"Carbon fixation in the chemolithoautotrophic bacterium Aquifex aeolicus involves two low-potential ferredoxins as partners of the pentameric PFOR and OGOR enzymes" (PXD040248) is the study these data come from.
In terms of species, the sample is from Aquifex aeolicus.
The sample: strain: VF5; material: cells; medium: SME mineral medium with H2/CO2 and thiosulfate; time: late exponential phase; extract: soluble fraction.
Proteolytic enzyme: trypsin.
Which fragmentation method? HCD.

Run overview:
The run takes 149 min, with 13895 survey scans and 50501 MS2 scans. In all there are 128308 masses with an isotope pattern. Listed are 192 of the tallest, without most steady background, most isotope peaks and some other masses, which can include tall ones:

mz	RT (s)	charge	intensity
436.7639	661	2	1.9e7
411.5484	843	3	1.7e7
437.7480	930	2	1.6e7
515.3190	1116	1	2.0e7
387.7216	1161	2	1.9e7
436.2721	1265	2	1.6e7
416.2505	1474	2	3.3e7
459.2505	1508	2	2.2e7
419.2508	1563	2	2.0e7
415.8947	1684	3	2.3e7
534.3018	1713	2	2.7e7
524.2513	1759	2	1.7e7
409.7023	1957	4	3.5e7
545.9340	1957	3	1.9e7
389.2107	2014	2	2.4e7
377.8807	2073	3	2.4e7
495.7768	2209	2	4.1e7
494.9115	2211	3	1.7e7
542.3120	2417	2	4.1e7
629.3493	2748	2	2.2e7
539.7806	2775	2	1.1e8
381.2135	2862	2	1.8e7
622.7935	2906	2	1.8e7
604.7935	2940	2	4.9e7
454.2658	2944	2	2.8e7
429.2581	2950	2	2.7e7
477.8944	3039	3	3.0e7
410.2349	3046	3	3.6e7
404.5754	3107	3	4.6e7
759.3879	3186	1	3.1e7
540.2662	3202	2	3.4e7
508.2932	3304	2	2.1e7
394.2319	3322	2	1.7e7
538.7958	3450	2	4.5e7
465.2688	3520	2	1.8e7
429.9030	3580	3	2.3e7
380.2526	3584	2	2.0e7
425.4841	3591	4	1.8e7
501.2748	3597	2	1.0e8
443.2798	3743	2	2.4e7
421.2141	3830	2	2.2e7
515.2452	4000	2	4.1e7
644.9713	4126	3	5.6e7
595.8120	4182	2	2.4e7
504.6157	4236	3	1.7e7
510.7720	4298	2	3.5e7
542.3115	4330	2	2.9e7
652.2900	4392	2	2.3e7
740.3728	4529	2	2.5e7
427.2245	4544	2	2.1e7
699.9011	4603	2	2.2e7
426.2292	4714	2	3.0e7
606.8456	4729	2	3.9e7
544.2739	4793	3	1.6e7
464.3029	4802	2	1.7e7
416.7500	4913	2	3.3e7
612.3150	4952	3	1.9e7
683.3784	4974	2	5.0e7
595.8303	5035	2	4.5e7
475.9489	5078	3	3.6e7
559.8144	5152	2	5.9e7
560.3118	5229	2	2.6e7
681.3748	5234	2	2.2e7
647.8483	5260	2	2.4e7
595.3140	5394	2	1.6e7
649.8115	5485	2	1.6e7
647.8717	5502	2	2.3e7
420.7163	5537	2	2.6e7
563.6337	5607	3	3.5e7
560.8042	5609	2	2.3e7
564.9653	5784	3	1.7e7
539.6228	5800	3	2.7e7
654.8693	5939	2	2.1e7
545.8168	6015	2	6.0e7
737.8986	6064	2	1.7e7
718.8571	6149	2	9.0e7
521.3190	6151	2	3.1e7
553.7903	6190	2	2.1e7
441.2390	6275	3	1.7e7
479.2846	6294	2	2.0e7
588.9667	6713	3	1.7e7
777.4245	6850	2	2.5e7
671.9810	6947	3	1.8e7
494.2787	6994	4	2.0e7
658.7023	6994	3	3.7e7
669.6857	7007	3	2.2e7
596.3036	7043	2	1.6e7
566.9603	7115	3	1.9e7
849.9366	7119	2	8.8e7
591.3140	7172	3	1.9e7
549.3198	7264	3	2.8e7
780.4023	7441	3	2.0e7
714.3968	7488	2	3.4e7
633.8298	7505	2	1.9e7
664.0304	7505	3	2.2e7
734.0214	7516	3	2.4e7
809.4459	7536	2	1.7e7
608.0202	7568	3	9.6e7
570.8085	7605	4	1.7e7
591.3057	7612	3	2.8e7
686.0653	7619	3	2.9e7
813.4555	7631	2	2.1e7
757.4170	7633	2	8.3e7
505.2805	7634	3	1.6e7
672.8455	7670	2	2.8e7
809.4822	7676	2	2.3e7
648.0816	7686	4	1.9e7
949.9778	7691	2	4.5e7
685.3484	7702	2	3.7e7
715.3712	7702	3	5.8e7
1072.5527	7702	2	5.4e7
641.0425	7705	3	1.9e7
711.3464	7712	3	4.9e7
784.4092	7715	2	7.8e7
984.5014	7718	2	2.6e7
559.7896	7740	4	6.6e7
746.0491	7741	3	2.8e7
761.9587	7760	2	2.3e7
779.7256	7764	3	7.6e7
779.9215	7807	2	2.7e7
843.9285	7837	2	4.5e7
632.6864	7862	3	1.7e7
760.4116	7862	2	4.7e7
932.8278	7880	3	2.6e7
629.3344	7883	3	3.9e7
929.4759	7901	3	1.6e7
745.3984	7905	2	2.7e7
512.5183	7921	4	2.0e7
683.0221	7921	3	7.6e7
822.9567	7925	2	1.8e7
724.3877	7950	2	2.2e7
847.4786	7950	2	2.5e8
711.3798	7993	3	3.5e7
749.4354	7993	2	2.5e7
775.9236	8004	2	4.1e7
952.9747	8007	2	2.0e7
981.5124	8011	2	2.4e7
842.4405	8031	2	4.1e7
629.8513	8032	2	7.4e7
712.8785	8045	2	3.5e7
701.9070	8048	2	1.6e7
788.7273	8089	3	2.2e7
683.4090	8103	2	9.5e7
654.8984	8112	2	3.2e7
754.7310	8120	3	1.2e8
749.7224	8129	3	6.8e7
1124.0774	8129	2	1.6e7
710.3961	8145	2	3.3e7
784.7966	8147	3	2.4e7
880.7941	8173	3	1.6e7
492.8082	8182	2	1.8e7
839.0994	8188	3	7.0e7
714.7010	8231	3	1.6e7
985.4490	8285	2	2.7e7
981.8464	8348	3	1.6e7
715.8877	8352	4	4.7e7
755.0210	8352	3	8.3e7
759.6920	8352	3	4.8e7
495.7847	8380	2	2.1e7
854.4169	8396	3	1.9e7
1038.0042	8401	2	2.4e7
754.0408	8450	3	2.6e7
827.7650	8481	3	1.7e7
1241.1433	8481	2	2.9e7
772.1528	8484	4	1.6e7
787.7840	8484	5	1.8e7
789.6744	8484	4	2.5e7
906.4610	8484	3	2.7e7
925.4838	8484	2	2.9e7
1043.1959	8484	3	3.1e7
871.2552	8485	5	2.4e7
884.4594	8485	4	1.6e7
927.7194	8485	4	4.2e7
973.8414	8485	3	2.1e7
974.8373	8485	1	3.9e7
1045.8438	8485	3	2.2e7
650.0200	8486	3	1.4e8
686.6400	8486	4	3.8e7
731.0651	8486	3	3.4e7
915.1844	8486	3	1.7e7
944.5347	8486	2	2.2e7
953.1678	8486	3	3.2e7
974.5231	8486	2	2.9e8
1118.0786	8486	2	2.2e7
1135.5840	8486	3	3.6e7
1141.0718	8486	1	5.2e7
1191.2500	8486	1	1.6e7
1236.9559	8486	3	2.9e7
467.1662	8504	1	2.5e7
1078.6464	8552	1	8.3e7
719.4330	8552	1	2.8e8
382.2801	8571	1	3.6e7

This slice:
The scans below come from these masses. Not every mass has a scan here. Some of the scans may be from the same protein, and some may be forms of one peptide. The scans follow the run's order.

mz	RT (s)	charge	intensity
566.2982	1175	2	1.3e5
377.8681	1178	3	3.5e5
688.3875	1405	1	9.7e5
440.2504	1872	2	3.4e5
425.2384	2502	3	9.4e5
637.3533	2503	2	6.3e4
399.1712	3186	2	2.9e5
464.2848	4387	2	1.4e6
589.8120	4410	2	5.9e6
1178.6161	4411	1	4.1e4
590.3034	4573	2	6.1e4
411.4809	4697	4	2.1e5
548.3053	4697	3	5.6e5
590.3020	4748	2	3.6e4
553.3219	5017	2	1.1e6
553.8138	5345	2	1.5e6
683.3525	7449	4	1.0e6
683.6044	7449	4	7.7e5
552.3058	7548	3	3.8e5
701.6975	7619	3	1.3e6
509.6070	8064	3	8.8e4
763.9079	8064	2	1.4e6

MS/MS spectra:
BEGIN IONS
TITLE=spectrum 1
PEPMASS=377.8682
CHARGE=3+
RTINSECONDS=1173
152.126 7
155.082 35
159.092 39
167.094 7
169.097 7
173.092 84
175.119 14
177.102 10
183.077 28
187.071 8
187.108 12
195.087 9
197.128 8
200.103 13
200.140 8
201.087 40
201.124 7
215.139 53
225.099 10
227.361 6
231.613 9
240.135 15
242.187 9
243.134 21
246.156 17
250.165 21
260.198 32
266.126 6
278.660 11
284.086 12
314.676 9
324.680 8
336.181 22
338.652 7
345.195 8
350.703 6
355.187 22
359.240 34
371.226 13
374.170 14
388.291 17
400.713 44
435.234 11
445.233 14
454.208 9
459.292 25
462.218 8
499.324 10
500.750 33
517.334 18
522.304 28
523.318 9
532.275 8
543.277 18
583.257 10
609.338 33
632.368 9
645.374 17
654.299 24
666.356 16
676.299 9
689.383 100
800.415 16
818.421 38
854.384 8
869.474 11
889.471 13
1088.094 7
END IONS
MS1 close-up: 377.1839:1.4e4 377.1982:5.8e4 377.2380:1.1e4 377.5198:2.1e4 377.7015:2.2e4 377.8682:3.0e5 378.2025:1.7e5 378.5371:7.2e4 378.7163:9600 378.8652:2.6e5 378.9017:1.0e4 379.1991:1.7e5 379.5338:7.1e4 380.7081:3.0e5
Candidate: IEAEGDEKLK
Conf.: near certain
Matched peaks: 215.139: a2, 242.187: y2-H2O, 243.134: b2, 250.165: y4-H2O^2+, 260.198: y2, 345.195: y6^2+, 371.226: internal EKL, 388.291: y3, 400.713: y7-H2O^2+, 445.233: y8^2+, 499.324: y4-H2O, 500.750: y9-H2O^2+, 517.334: y4, 632.368: y5, 689.383: y6, 800.415: y7-H2O, 818.421: y7, 854.384: b8-H2O, 889.471: y8
Probably co-isolated: SGSYLAR, 2+, precursor 377.20. Ions: 175.119: y1, 246.156: y2, 359.240: y3, 522.304: y4, 609.338: y5, 666.356: y6

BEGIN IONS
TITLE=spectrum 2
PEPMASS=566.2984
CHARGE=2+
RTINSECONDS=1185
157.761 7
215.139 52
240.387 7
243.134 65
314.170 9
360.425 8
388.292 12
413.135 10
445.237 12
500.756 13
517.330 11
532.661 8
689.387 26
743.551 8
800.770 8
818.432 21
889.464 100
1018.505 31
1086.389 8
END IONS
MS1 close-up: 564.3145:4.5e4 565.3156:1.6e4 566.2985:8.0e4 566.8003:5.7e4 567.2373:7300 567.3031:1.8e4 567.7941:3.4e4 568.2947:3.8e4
Same neutral mass as scan 1, at another charge and at about the same time. The peaks in common include scan 1's b2, y3, y4, y6, y7, y8 and y8^2+.
Candidate: IEAEGDEKLK
Conf.: near certain
Matched peaks: 215.139: a2, 243.134: b2, 314.170: b3, 388.292: y3, 445.237: y8^2+, 500.756: y9-H2O^2+, 517.330: y4, 689.387: y6, 818.432: y7, 889.464: y8, 1018.505: y9

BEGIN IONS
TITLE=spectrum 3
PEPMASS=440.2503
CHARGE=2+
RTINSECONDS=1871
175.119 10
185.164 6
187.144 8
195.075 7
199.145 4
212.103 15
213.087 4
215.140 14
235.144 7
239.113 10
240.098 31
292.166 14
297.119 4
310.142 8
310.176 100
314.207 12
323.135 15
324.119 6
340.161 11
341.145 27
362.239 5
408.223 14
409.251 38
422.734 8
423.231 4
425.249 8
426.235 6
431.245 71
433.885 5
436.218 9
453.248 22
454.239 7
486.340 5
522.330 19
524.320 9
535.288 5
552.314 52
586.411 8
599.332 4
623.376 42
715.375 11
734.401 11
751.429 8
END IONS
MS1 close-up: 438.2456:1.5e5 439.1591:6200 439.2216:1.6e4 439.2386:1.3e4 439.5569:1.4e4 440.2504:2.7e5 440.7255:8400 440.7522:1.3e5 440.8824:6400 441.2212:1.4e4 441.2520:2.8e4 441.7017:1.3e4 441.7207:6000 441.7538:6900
Candidate: QQTLVYK
Conf.: near certain
Matched peaks: 187.144: internal TL-CO, 215.140: internal TL, 239.113: b2-H2O, 240.098: b2-NH3, 292.166: y2-H2O, 310.176: y2, 314.207: internal TLV, 340.161: b3-H2O, 341.145: b3-NH3, 409.251: y3, 431.245: parent-H2O^2+, 453.248: b4-H2O, 522.330: y4, 552.314: b5-H2O, 623.376: y5, 715.375: b6-H2O, 734.401: y6-NH3, 751.429: y6

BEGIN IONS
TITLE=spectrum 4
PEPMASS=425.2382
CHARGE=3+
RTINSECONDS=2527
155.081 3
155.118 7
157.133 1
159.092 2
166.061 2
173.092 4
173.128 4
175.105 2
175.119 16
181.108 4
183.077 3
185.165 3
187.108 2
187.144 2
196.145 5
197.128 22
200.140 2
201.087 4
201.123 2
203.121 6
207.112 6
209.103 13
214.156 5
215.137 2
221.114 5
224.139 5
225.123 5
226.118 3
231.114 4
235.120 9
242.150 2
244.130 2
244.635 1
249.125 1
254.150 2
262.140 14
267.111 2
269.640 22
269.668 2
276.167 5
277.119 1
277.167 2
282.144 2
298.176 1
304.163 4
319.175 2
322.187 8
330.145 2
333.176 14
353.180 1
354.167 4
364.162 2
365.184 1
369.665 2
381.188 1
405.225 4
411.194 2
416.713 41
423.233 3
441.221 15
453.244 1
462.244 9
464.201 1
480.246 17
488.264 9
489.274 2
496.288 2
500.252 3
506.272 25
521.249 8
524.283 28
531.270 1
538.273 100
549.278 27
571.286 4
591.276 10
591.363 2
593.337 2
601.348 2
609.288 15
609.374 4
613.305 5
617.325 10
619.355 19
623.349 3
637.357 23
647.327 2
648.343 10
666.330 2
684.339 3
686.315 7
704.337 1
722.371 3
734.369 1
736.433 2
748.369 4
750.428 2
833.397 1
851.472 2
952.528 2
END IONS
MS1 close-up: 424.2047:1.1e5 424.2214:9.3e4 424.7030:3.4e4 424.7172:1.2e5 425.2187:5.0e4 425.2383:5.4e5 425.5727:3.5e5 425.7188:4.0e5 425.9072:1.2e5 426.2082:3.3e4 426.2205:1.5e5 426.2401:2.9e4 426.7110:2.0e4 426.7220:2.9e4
Candidate: HAITTIVPHER
Conf.: near certain
Matched peaks: 175.119: y1, 181.108: a2, 187.144: internal IT-CO, 197.128: internal VP, 209.103: b2, 215.137: internal IT, 221.114: y3^2+, 235.120: internal PH, 267.111: internal HE, 269.640: y4^2+, 304.163: y2, 319.175: y5^2+, 322.187: b3, 364.162: internal PHE, 405.225: b4-H2O, 423.233: b4, 441.221: y3, 496.288: a5, 506.272: b5-H2O, 521.249: y4-NH3, 524.283: b5, 538.273: y4, 619.355: b6-H2O, 637.357: parent^2+, 736.433: b7, 750.428: y6, 851.472: y7, 952.528: y8

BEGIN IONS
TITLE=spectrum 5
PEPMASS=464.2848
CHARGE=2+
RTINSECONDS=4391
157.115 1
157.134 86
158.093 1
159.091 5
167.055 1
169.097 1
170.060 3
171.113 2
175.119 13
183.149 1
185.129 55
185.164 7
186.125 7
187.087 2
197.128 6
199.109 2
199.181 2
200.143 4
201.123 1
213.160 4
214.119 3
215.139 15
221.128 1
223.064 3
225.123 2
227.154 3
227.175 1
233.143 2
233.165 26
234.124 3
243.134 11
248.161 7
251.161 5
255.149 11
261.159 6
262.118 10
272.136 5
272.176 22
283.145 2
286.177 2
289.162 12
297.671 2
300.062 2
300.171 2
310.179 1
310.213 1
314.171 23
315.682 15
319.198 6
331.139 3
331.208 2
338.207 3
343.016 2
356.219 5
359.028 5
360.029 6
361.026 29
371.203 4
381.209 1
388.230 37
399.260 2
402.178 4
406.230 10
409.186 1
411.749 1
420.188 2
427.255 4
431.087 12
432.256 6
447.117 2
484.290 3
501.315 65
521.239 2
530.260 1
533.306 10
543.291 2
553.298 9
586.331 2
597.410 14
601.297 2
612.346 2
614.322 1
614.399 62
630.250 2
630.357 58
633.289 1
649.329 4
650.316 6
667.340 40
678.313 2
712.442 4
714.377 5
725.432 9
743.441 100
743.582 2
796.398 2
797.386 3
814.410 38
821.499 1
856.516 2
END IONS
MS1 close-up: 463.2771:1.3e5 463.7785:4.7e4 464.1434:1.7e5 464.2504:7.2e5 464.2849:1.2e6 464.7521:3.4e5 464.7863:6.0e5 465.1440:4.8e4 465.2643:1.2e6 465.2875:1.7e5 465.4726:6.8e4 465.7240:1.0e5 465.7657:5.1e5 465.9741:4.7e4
Candidate: ALEIIVNR
Conf.: near certain
Matched peaks: 157.134: a2, 158.093: y1-NH3, 175.119: y1, 185.129: b2, 185.164: internal IV-CO, 186.125: internal VN-CO, 199.181: internal II-CO, 213.160: internal IV, 214.119: internal VN, 215.139: internal LE-CO, 225.123: internal LE-H2O, 227.175: internal II, 243.134: internal LE, 251.161: y4^2+, 272.136: y2-NH3, 286.177: a3, 289.162: y2, 314.171: b3, 338.207: internal LEI-H2O, 356.219: internal LEI, 371.203: y3-NH3, 388.230: y3, 399.260: a4, 427.255: b4, 484.290: y4-NH3, 501.315: y4, 614.399: y5, 725.432: y6-H2O, 743.441: y6
Probably co-isolated: IFNFSATK, 2+, precursor 464.25. Ions: 248.161: y2, 261.159: b2, 319.198: y3, 406.230: y4, 553.298: y5, 667.340: y6, 814.410: y7

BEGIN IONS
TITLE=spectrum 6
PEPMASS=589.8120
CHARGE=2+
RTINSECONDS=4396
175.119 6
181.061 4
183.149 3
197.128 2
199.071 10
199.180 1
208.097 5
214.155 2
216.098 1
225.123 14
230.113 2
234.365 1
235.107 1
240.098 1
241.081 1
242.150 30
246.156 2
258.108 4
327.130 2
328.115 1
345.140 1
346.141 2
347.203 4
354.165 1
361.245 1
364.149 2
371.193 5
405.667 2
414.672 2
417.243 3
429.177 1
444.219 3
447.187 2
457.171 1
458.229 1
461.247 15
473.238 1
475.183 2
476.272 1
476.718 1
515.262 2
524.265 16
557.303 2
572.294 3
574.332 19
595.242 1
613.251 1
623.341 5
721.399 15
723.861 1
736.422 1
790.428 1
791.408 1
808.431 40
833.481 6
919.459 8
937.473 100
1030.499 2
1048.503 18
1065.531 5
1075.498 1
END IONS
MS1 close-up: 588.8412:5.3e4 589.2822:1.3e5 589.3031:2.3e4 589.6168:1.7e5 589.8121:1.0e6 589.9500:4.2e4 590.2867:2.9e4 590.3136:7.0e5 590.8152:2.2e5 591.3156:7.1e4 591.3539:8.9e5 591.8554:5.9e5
Candidate: LQESFLNTAR
Conf.: near certain
Matched peaks: 175.119: y1, 214.155: a2, 216.098: internal NT, 225.123: b2-NH3, 230.113: internal QE-CO, 235.107: internal SF, 240.098: internal QE-H2O, 242.150: b2, 246.156: y2, 258.108: internal QE, 327.130: internal QES-H2O, 345.140: internal QES, 346.141: internal ESF-H2O, 347.203: y3, 354.165: b3-NH3, 364.149: internal ESF, 371.193: b3, 444.219: y4-NH3, 458.229: b4, 461.247: y4, 524.265: y9-H2O^2+, 557.303: y5-NH3, 574.332: y5, 721.399: y6, 790.428: y7-H2O, 791.408: y7-NH3, 808.431: y7, 919.459: y8-H2O, 937.473: y8, 1048.503: y9-NH3, 1065.531: y9

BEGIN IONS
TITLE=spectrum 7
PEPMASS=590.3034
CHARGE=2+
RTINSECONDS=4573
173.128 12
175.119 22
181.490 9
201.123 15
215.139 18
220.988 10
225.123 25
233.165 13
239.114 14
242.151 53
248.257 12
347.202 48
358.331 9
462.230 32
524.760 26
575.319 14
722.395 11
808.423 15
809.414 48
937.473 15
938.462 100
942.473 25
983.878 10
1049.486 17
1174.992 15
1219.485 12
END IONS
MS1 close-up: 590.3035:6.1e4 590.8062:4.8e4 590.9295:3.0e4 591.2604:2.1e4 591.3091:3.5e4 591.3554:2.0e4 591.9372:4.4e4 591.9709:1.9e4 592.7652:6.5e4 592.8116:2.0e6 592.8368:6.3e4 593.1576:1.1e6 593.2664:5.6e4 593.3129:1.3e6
Relative to scan 6, this peptide measures about 0.98 Da heavier. Shared peaks include that scan's b2, y1 and y3. Moved by the same mass: scan 6's y4 to 462.230, y5 to 575.319, y6 to 722.395, y7 to 809.414, y8 to 938.462.
Candidate: LQESFLN(+0.98)TAR
Conf.: near certain
Matched peaks: 175.119: y1, 225.123: b2-NH3, 242.151: b2, 347.202: y3, 462.230: y4, 524.760: y9-H2O^2+, 575.319: y5, 722.395: y6, 809.414: y7, 938.462: y8, 1049.486: y9-NH3

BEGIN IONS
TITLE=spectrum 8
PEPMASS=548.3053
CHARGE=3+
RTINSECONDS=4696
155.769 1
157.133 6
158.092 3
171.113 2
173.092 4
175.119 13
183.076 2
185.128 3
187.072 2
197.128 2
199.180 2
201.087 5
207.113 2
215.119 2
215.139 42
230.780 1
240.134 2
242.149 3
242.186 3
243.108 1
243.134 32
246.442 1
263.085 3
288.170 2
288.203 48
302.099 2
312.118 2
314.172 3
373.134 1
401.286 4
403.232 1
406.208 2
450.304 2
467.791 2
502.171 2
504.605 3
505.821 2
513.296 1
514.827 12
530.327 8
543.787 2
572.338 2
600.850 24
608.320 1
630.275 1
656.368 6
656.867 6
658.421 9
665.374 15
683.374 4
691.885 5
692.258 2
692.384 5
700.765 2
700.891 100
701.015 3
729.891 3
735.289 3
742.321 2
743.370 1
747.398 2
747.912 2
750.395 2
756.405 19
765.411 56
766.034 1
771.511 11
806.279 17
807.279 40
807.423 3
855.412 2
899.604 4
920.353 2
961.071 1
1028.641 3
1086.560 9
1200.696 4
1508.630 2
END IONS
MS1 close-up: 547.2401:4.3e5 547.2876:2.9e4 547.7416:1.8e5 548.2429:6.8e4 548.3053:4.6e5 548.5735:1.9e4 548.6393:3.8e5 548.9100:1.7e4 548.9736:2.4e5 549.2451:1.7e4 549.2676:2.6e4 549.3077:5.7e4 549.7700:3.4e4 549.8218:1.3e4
Against scan 1, the neutral mass is about 511.31 Da heavier. The peaks in common include scan 1's b2. Shifted by that mass, divided by the ion's charge: scan 1's y2 to 771.511 (y6 here), y3 to 899.604 (y7 here), y4 to 1028.641 (y8 here), y6 to 1200.696 (y10 here), y6^2+ to 600.850 (y10^2+ here).
Candidate: IEAEGDEKLKELIR
Conf.: near certain
Matched peaks: 158.092: y1-NH3, 173.092: internal EA-CO, 175.119: y1, 183.076: internal EA-H2O, 187.072: internal EG, 201.087: internal EA, 215.139: a2, 242.186: internal KL, 243.134: b2, 288.203: y2, 302.099: internal EGD, 314.172: b3, 373.134: internal AEGD, 401.286: y3, 450.304: y7^2+, 505.821: y8-H2O^2+, 513.296: y4-NH3, 514.827: y8^2+, 530.327: y4, 572.338: y9^2+, 600.850: y10^2+, 656.368: y11-H2O^2+, 656.867: y11-NH3^2+, 658.421: y5, 665.374: y11^2+, 691.885: y12-H2O^2+, 692.384: y12-NH3^2+, 700.891: y12^2+, 756.405: y13-H2O^2+, 765.411: y13^2+, 771.511: y6, 899.604: y7, 1028.641: y8, 1200.696: y10

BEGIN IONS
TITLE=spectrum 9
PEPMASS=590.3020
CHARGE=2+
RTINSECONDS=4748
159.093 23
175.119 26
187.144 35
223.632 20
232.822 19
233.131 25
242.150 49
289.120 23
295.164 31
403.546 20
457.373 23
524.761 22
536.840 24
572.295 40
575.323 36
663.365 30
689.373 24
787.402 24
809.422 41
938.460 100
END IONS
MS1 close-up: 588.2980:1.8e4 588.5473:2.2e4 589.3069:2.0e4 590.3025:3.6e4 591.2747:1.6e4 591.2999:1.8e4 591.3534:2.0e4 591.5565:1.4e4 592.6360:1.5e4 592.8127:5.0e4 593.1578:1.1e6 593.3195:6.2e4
The same precursor as scan 7, but 3 min later. Shared peaks include that scan's b2, y1, y7 and y8.
Candidate: LQESFLN(+0.98)TAR
Conf.: likely
Matched peaks: 175.119: y1, 242.150: b2, 524.761: y9-H2O^2+, 809.422: y7, 938.460: y8

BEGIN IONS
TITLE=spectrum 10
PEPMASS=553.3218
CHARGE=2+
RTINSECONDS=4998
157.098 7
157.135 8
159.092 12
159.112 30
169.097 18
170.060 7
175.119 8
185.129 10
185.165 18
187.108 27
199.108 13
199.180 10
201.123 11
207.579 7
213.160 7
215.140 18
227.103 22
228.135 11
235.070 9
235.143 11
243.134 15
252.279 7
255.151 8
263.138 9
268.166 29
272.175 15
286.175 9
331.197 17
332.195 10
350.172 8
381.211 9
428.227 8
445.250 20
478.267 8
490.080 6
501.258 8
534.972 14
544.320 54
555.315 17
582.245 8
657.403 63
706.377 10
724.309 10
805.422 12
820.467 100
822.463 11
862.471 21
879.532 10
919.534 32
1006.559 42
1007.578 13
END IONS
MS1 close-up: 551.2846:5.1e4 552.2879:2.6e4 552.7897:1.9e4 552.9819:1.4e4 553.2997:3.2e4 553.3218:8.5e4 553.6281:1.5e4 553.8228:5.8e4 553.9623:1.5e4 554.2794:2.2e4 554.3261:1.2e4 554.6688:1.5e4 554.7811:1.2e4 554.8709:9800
Candidate: VSVYLVNGVR
Conf.: near certain
Matched peaks: 157.098: internal GV, 159.112: a2, 169.097: b2-H2O, 175.119: y1, 185.165: internal LV-CO, 187.108: b2, 213.160: internal LV, 235.143: internal VY-CO, 263.138: internal VY, 268.166: b3-H2O, 286.175: b3, 350.172: internal SVY, 428.227: y4-NH3, 445.250: y4, 544.320: y5, 657.403: y6, 820.467: y7, 919.534: y8, 1006.559: y9
Probably co-isolated: IEGVEVFPSK, 2+, precursor 552.80. Ions: 243.134: b2, 331.197: y3, 478.267: y4, 706.377: y6, 862.471: y8

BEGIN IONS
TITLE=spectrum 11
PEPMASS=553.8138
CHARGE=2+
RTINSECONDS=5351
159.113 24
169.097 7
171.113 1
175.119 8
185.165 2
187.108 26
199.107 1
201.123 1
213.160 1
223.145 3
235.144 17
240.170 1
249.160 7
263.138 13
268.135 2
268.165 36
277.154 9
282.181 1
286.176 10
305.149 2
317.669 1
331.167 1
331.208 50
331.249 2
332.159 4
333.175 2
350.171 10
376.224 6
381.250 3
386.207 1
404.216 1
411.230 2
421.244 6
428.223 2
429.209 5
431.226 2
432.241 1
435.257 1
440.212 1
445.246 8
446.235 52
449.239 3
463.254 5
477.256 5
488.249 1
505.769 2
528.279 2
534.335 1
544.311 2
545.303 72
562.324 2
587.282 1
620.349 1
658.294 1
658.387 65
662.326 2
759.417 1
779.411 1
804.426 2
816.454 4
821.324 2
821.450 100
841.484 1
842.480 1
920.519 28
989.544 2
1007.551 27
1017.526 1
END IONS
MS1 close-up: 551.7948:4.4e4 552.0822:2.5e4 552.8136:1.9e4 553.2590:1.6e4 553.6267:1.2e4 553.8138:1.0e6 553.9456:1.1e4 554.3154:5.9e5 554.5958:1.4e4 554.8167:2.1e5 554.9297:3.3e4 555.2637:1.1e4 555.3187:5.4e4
Relative to scan 10, the neutral mass is about 0.98 Da heavier. Shared peaks include scan 10's b2, b3 and y1. Moved by the same mass: that scan's y4 to 446.235, y5 to 545.303, y6 to 658.387, y7 to 821.450, y8 to 920.519.
Candidate: VSVYLVN(+0.98)GVR
Conf.: near certain
Matched peaks: 159.113: a2, 169.097: b2-H2O, 175.119: y1, 185.165: internal LV-CO, 187.108: b2, 213.160: internal LV, 235.144: internal VY-CO, 249.160: internal YL-CO, 263.138: internal VY, 268.165: b3-H2O, 277.154: internal YL, 286.176: b3, 331.208: y3, 332.159: internal SVY-H2O, 350.171: internal SVY, 376.224: internal VYL, 411.230: y7^2+, 421.244: a4, 428.223: y4-H2O, 429.209: y4-NH3, 431.226: b4-H2O, 446.235: y4, 449.239: b4, 463.254: internal SVYL, 528.279: y5-NH3, 544.311: b5-H2O, 545.303: y5, 562.324: b5, 658.387: y6, 804.426: y7-NH3, 821.450: y7, 920.519: y8, 989.544: y9-H2O, 1007.551: y9

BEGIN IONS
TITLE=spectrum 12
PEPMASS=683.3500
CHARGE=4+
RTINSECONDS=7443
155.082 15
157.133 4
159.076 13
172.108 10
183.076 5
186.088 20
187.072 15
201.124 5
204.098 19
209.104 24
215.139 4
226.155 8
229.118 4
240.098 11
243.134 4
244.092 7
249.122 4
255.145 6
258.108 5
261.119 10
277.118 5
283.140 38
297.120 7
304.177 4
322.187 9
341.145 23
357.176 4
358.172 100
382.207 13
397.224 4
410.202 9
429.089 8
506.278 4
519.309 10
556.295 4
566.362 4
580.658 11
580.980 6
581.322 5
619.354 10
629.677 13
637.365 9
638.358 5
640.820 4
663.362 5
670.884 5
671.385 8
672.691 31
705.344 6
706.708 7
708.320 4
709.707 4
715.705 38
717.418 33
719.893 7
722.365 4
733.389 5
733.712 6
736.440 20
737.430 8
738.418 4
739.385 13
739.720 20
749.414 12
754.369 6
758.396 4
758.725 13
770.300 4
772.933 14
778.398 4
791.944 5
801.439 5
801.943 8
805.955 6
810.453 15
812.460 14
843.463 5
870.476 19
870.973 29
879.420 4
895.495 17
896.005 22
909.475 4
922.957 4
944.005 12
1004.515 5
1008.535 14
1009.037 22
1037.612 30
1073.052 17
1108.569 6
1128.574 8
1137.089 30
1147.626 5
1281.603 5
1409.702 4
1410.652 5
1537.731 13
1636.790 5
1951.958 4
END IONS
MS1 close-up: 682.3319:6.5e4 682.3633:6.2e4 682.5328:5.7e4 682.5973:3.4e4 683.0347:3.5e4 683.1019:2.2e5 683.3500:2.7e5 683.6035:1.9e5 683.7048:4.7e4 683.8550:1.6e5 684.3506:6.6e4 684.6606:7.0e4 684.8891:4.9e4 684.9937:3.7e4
Candidate: HAITTIVPHERLEIEFEEAGVPGQG via the M+1 peak
Conf.: very likely
Matched peaks: 155.082: internal PG, 186.088: y2-H2O, 187.072: y2-NH3, 204.098: y2, 209.104: b2, 215.139: internal IT, 240.098: internal EAG-H2O, 243.134: internal LE, 244.092: y3-NH3, 249.122: internal EF-CO, 258.108: internal EAG, 261.119: y3, 277.118: internal EF, 283.140: internal PGQ, 304.177: b3-H2O, 322.187: b3, 341.145: y4-NH3, 357.176: internal EAGV, 358.172: y4, 382.207: internal VPGQ, 506.278: b5-H2O, 580.658: b15^3+, 619.354: b6-H2O, 629.677: b16^3+, 637.365: b6, 672.691: b17^3+, 715.705: b18^3+, 736.440: b7, 739.385: b19^3+, 739.720: b19^3+ isotope, 749.414: b13^2+, 758.396: b20^3+, 758.725: b20^3+ isotope, 805.955: b14^2+, 870.476: b15^2+, 870.973: b15^2+ isotope, 944.005: b16^2+, 1008.535: b17^2+, 1009.037: b17^2+ isotope, 1073.052: b18^2+, 1108.569: b19^2+, 1128.574: b20-NH3^2+, 1137.089: b20^2+

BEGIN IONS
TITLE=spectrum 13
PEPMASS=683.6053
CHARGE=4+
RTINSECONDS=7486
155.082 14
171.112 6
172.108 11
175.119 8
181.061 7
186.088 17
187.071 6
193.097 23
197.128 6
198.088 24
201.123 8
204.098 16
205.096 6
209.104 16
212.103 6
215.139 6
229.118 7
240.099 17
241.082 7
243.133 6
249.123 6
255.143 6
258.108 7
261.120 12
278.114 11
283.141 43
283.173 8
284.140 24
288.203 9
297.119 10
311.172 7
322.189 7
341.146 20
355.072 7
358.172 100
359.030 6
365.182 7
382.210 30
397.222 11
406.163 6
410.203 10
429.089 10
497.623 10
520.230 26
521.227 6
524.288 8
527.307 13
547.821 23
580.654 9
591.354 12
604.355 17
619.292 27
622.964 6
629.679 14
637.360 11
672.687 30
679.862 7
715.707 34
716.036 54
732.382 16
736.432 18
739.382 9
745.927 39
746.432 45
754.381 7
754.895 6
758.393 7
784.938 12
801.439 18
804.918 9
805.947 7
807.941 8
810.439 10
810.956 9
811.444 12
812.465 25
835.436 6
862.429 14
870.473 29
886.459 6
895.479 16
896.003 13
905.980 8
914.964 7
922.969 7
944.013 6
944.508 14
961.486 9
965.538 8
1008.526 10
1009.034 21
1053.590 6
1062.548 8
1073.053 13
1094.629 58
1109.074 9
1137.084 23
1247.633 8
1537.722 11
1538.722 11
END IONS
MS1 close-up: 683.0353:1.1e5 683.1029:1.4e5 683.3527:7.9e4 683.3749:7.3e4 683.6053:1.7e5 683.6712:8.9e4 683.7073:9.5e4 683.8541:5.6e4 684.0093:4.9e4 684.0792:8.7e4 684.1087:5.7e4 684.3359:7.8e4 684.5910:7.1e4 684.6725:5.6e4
Candidate: HAITTIVPHERLEIEFEEAGVPGQG via the M+2 peak
Conf.: near certain
Matched peaks: 186.088: y2-H2O, 187.071: y2-NH3, 204.098: y2, 209.104: b2, 240.099: internal EAG-H2O, 258.108: internal EAG, 261.120: y3, 283.141: internal PGQ, 311.172: internal GVPG, 322.189: b3, 341.146: y4-NH3, 358.172: y4, 382.210: internal VPGQ, 406.163: internal EFE, 524.288: b5, 580.654: b15^3+, 629.679: b16^3+, 637.360: b6, 672.687: b17^3+, 715.707: b18^3+, 716.036: b18^3+ isotope, 736.432: b7, 739.382: b19^3+, 758.393: b20^3+, 805.947: b14^2+, 870.473: b15^2+, 944.013: b16^2+, 944.508: b16^2+ isotope, 1008.526: b17^2+, 1009.034: b17^2+ isotope, 1073.053: b18^2+, 1137.084: b20^2+

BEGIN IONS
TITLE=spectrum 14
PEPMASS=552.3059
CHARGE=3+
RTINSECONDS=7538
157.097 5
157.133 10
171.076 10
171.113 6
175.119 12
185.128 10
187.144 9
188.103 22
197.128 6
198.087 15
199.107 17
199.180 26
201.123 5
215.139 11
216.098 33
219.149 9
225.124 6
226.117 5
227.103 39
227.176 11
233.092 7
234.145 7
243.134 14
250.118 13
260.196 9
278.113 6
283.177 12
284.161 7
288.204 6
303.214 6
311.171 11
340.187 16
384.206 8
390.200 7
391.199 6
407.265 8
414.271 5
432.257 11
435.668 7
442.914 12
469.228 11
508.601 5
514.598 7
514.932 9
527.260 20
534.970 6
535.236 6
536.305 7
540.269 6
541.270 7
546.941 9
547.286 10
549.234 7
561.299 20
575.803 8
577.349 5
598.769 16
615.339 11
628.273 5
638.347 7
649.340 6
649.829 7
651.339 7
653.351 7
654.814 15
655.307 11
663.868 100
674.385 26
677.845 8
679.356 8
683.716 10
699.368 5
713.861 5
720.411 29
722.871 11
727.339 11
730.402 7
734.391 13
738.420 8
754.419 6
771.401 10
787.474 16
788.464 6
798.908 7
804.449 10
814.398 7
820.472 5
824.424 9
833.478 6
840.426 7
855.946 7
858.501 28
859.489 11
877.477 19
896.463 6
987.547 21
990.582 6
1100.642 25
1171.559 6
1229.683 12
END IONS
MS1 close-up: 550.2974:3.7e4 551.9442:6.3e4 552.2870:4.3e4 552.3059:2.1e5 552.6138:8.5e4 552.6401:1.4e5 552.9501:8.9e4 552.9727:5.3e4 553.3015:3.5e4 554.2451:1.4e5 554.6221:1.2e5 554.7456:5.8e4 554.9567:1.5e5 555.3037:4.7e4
Candidate: NTLPELEALLEERK
Conf.: near certain
Matched peaks: 188.103: a2, 198.087: b2-H2O, 216.098: b2, 303.214: y2, 311.171: b3-H2O, 340.187: internal LPE, 432.257: y3, 442.914: y11^3+, 469.228: internal PELE, 540.269: internal PELEA, 561.299: y4, 615.339: y10^2+, 651.339: b6-NH3, 653.351: internal PELEAL, 663.868: y11^2+, 674.385: y5, 720.411: y12^2+, 787.474: y6, 858.501: y7, 987.547: y8, 1100.642: y9, 1229.683: y10
Probably co-isolated: VFVHEDLYDEFIK, 3+, precursor 551.94. Ions: 260.196: y2, 407.265: y3, 536.305: y4, 727.339: b6, 814.398: y6, 840.426: b7, 1171.559: y9

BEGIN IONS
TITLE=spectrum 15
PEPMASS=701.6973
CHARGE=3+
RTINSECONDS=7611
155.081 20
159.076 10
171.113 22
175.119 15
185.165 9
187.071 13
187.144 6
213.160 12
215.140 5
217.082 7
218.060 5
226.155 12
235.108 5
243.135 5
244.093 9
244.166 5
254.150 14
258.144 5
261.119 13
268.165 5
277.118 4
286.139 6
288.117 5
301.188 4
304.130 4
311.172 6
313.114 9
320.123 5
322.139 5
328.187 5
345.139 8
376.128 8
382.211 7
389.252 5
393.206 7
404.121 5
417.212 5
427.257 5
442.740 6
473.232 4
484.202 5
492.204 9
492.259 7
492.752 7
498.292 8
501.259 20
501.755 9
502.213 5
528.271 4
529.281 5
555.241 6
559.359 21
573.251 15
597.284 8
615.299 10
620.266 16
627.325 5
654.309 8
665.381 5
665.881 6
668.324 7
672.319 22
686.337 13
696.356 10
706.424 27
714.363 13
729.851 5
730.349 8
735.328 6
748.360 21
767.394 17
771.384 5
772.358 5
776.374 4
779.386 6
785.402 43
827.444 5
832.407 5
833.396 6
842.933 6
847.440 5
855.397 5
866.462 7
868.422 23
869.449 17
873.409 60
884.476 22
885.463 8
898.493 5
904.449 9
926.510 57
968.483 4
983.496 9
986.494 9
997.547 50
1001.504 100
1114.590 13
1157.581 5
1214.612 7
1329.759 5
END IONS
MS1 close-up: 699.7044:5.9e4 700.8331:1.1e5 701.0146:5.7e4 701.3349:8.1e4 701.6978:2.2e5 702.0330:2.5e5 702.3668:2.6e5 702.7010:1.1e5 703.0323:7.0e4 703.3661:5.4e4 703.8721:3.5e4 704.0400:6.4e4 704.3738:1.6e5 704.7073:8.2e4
Candidate: none found
Several fragments fit a peptide of similar m/z: DAGC(+57.02)AGYFGLTLR, 2+, precursor 700.83. Ions: 175.119: y1, 187.071: b2, 244.093: b3, 389.252: y3, 404.121: b4, 559.359: y5, 706.424: y6, 926.510: y8, 997.547: y9, 1157.581: y10

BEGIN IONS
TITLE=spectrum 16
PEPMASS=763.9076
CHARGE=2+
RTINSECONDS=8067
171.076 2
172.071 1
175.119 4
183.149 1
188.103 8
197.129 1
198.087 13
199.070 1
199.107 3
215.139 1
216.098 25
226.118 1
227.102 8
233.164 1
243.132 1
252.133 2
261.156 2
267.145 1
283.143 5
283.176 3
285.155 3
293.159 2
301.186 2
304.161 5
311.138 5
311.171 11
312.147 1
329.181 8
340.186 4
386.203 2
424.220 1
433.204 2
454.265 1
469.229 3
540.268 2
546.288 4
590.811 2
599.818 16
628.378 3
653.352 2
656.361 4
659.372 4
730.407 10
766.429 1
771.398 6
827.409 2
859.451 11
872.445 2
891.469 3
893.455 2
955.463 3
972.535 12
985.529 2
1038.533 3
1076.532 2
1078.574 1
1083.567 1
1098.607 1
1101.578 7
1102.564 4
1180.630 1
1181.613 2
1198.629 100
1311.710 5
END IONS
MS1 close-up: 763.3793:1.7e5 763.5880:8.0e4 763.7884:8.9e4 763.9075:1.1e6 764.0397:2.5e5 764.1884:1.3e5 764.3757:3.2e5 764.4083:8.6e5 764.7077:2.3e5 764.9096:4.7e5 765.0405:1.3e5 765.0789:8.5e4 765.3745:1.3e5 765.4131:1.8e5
Relative to scan 14, the neutral mass is about 128.10 Da lighter. Shared peaks include that scan's b2. Moved by the same mass: that scan's y2 to 175.119 (y1 here), y3 to 304.161 (y2 here), y4 to 433.204 (y3 here), y5 to 546.288 (y4 here), y6 to 659.372 (y5 here).
Candidate: NTLPELEALLEER
Conf.: near certain
Matched peaks: 175.119: y1, 188.103: a2, 197.129: internal TL-H2O, 198.087: b2-H2O, 199.070: b2-NH3, 199.107: internal PE-CO, 215.139: internal TL, 216.098: b2, 227.102: internal PE, 243.132: internal EL, 301.186: a3, 304.161: y2, 311.171: b3-H2O, 329.181: b3, 340.186: internal LPE, 433.204: y3, 469.229: internal PELE, 540.268: internal PELEA, 546.288: y4, 590.811: y10-H2O^2+, 599.818: y10^2+, 653.352: internal PELEAL, 656.361: y11^2+, 659.372: y5, 730.407: y6, 859.451: y7, 972.535: y8, 1083.567: y9-H2O, 1101.578: y9, 1180.630: y10-H2O, 1181.613: y10-NH3, 1198.629: y10, 1311.710: y11

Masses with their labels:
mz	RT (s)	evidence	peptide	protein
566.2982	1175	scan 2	IEAEGDEKLK	rpsS
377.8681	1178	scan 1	IEAEGDEKLK	rpsS
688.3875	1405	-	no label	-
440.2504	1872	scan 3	QQTLVYK	hfq
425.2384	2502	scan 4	HAITTIVPHER	hfq
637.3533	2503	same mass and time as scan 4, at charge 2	HAITTIVPHER	hfq
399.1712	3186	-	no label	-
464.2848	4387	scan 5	ALEIIVNR	rpsS
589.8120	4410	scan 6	LQESFLNTAR	hfq
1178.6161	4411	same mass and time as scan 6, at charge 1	LQESFLNTAR	hfq
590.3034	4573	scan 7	LQESFLN(+0.98)TAR	hfq
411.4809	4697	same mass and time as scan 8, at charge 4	IEAEGDEKLKELIR	rpsS
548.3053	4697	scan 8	IEAEGDEKLKELIR	rpsS
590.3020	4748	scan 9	LQESFLN(+0.98)TAR (uncertain)	hfq, if the peptide is right
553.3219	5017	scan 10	VSVYLVNGVR	hfq
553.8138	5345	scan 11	VSVYLVN(+0.98)GVR	hfq
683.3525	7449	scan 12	HAITTIVPHERLEIEFEEAGVPGQG via the M+1 peak	hfq
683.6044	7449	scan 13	HAITTIVPHERLEIEFEEAGVPGQG via the M+2 peak	hfq
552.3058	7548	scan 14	NTLPELEALLEERK	rpsS
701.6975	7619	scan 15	no label	-
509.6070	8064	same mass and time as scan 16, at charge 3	NTLPELEALLEER	rpsS
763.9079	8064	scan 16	NTLPELEALLEER	rpsS

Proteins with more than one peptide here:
- Scans 1, 2, 5, 8, 14 and 16: 5 peptides of Small ribosomal subunit protein uS19 (rpsS, O66435). These scans cover residues 18-31, 51-64 and 75-82 of its 186 residues.
- Scans 3, 4, 6, 7, 10, 11, 12 and 13: 5 peptides of RNA-binding protein Hfq (hfq, O66512). These scans cover residues 5-14, 20-29 and 49-80 of its 80 residues. Scan 9 may belong here too.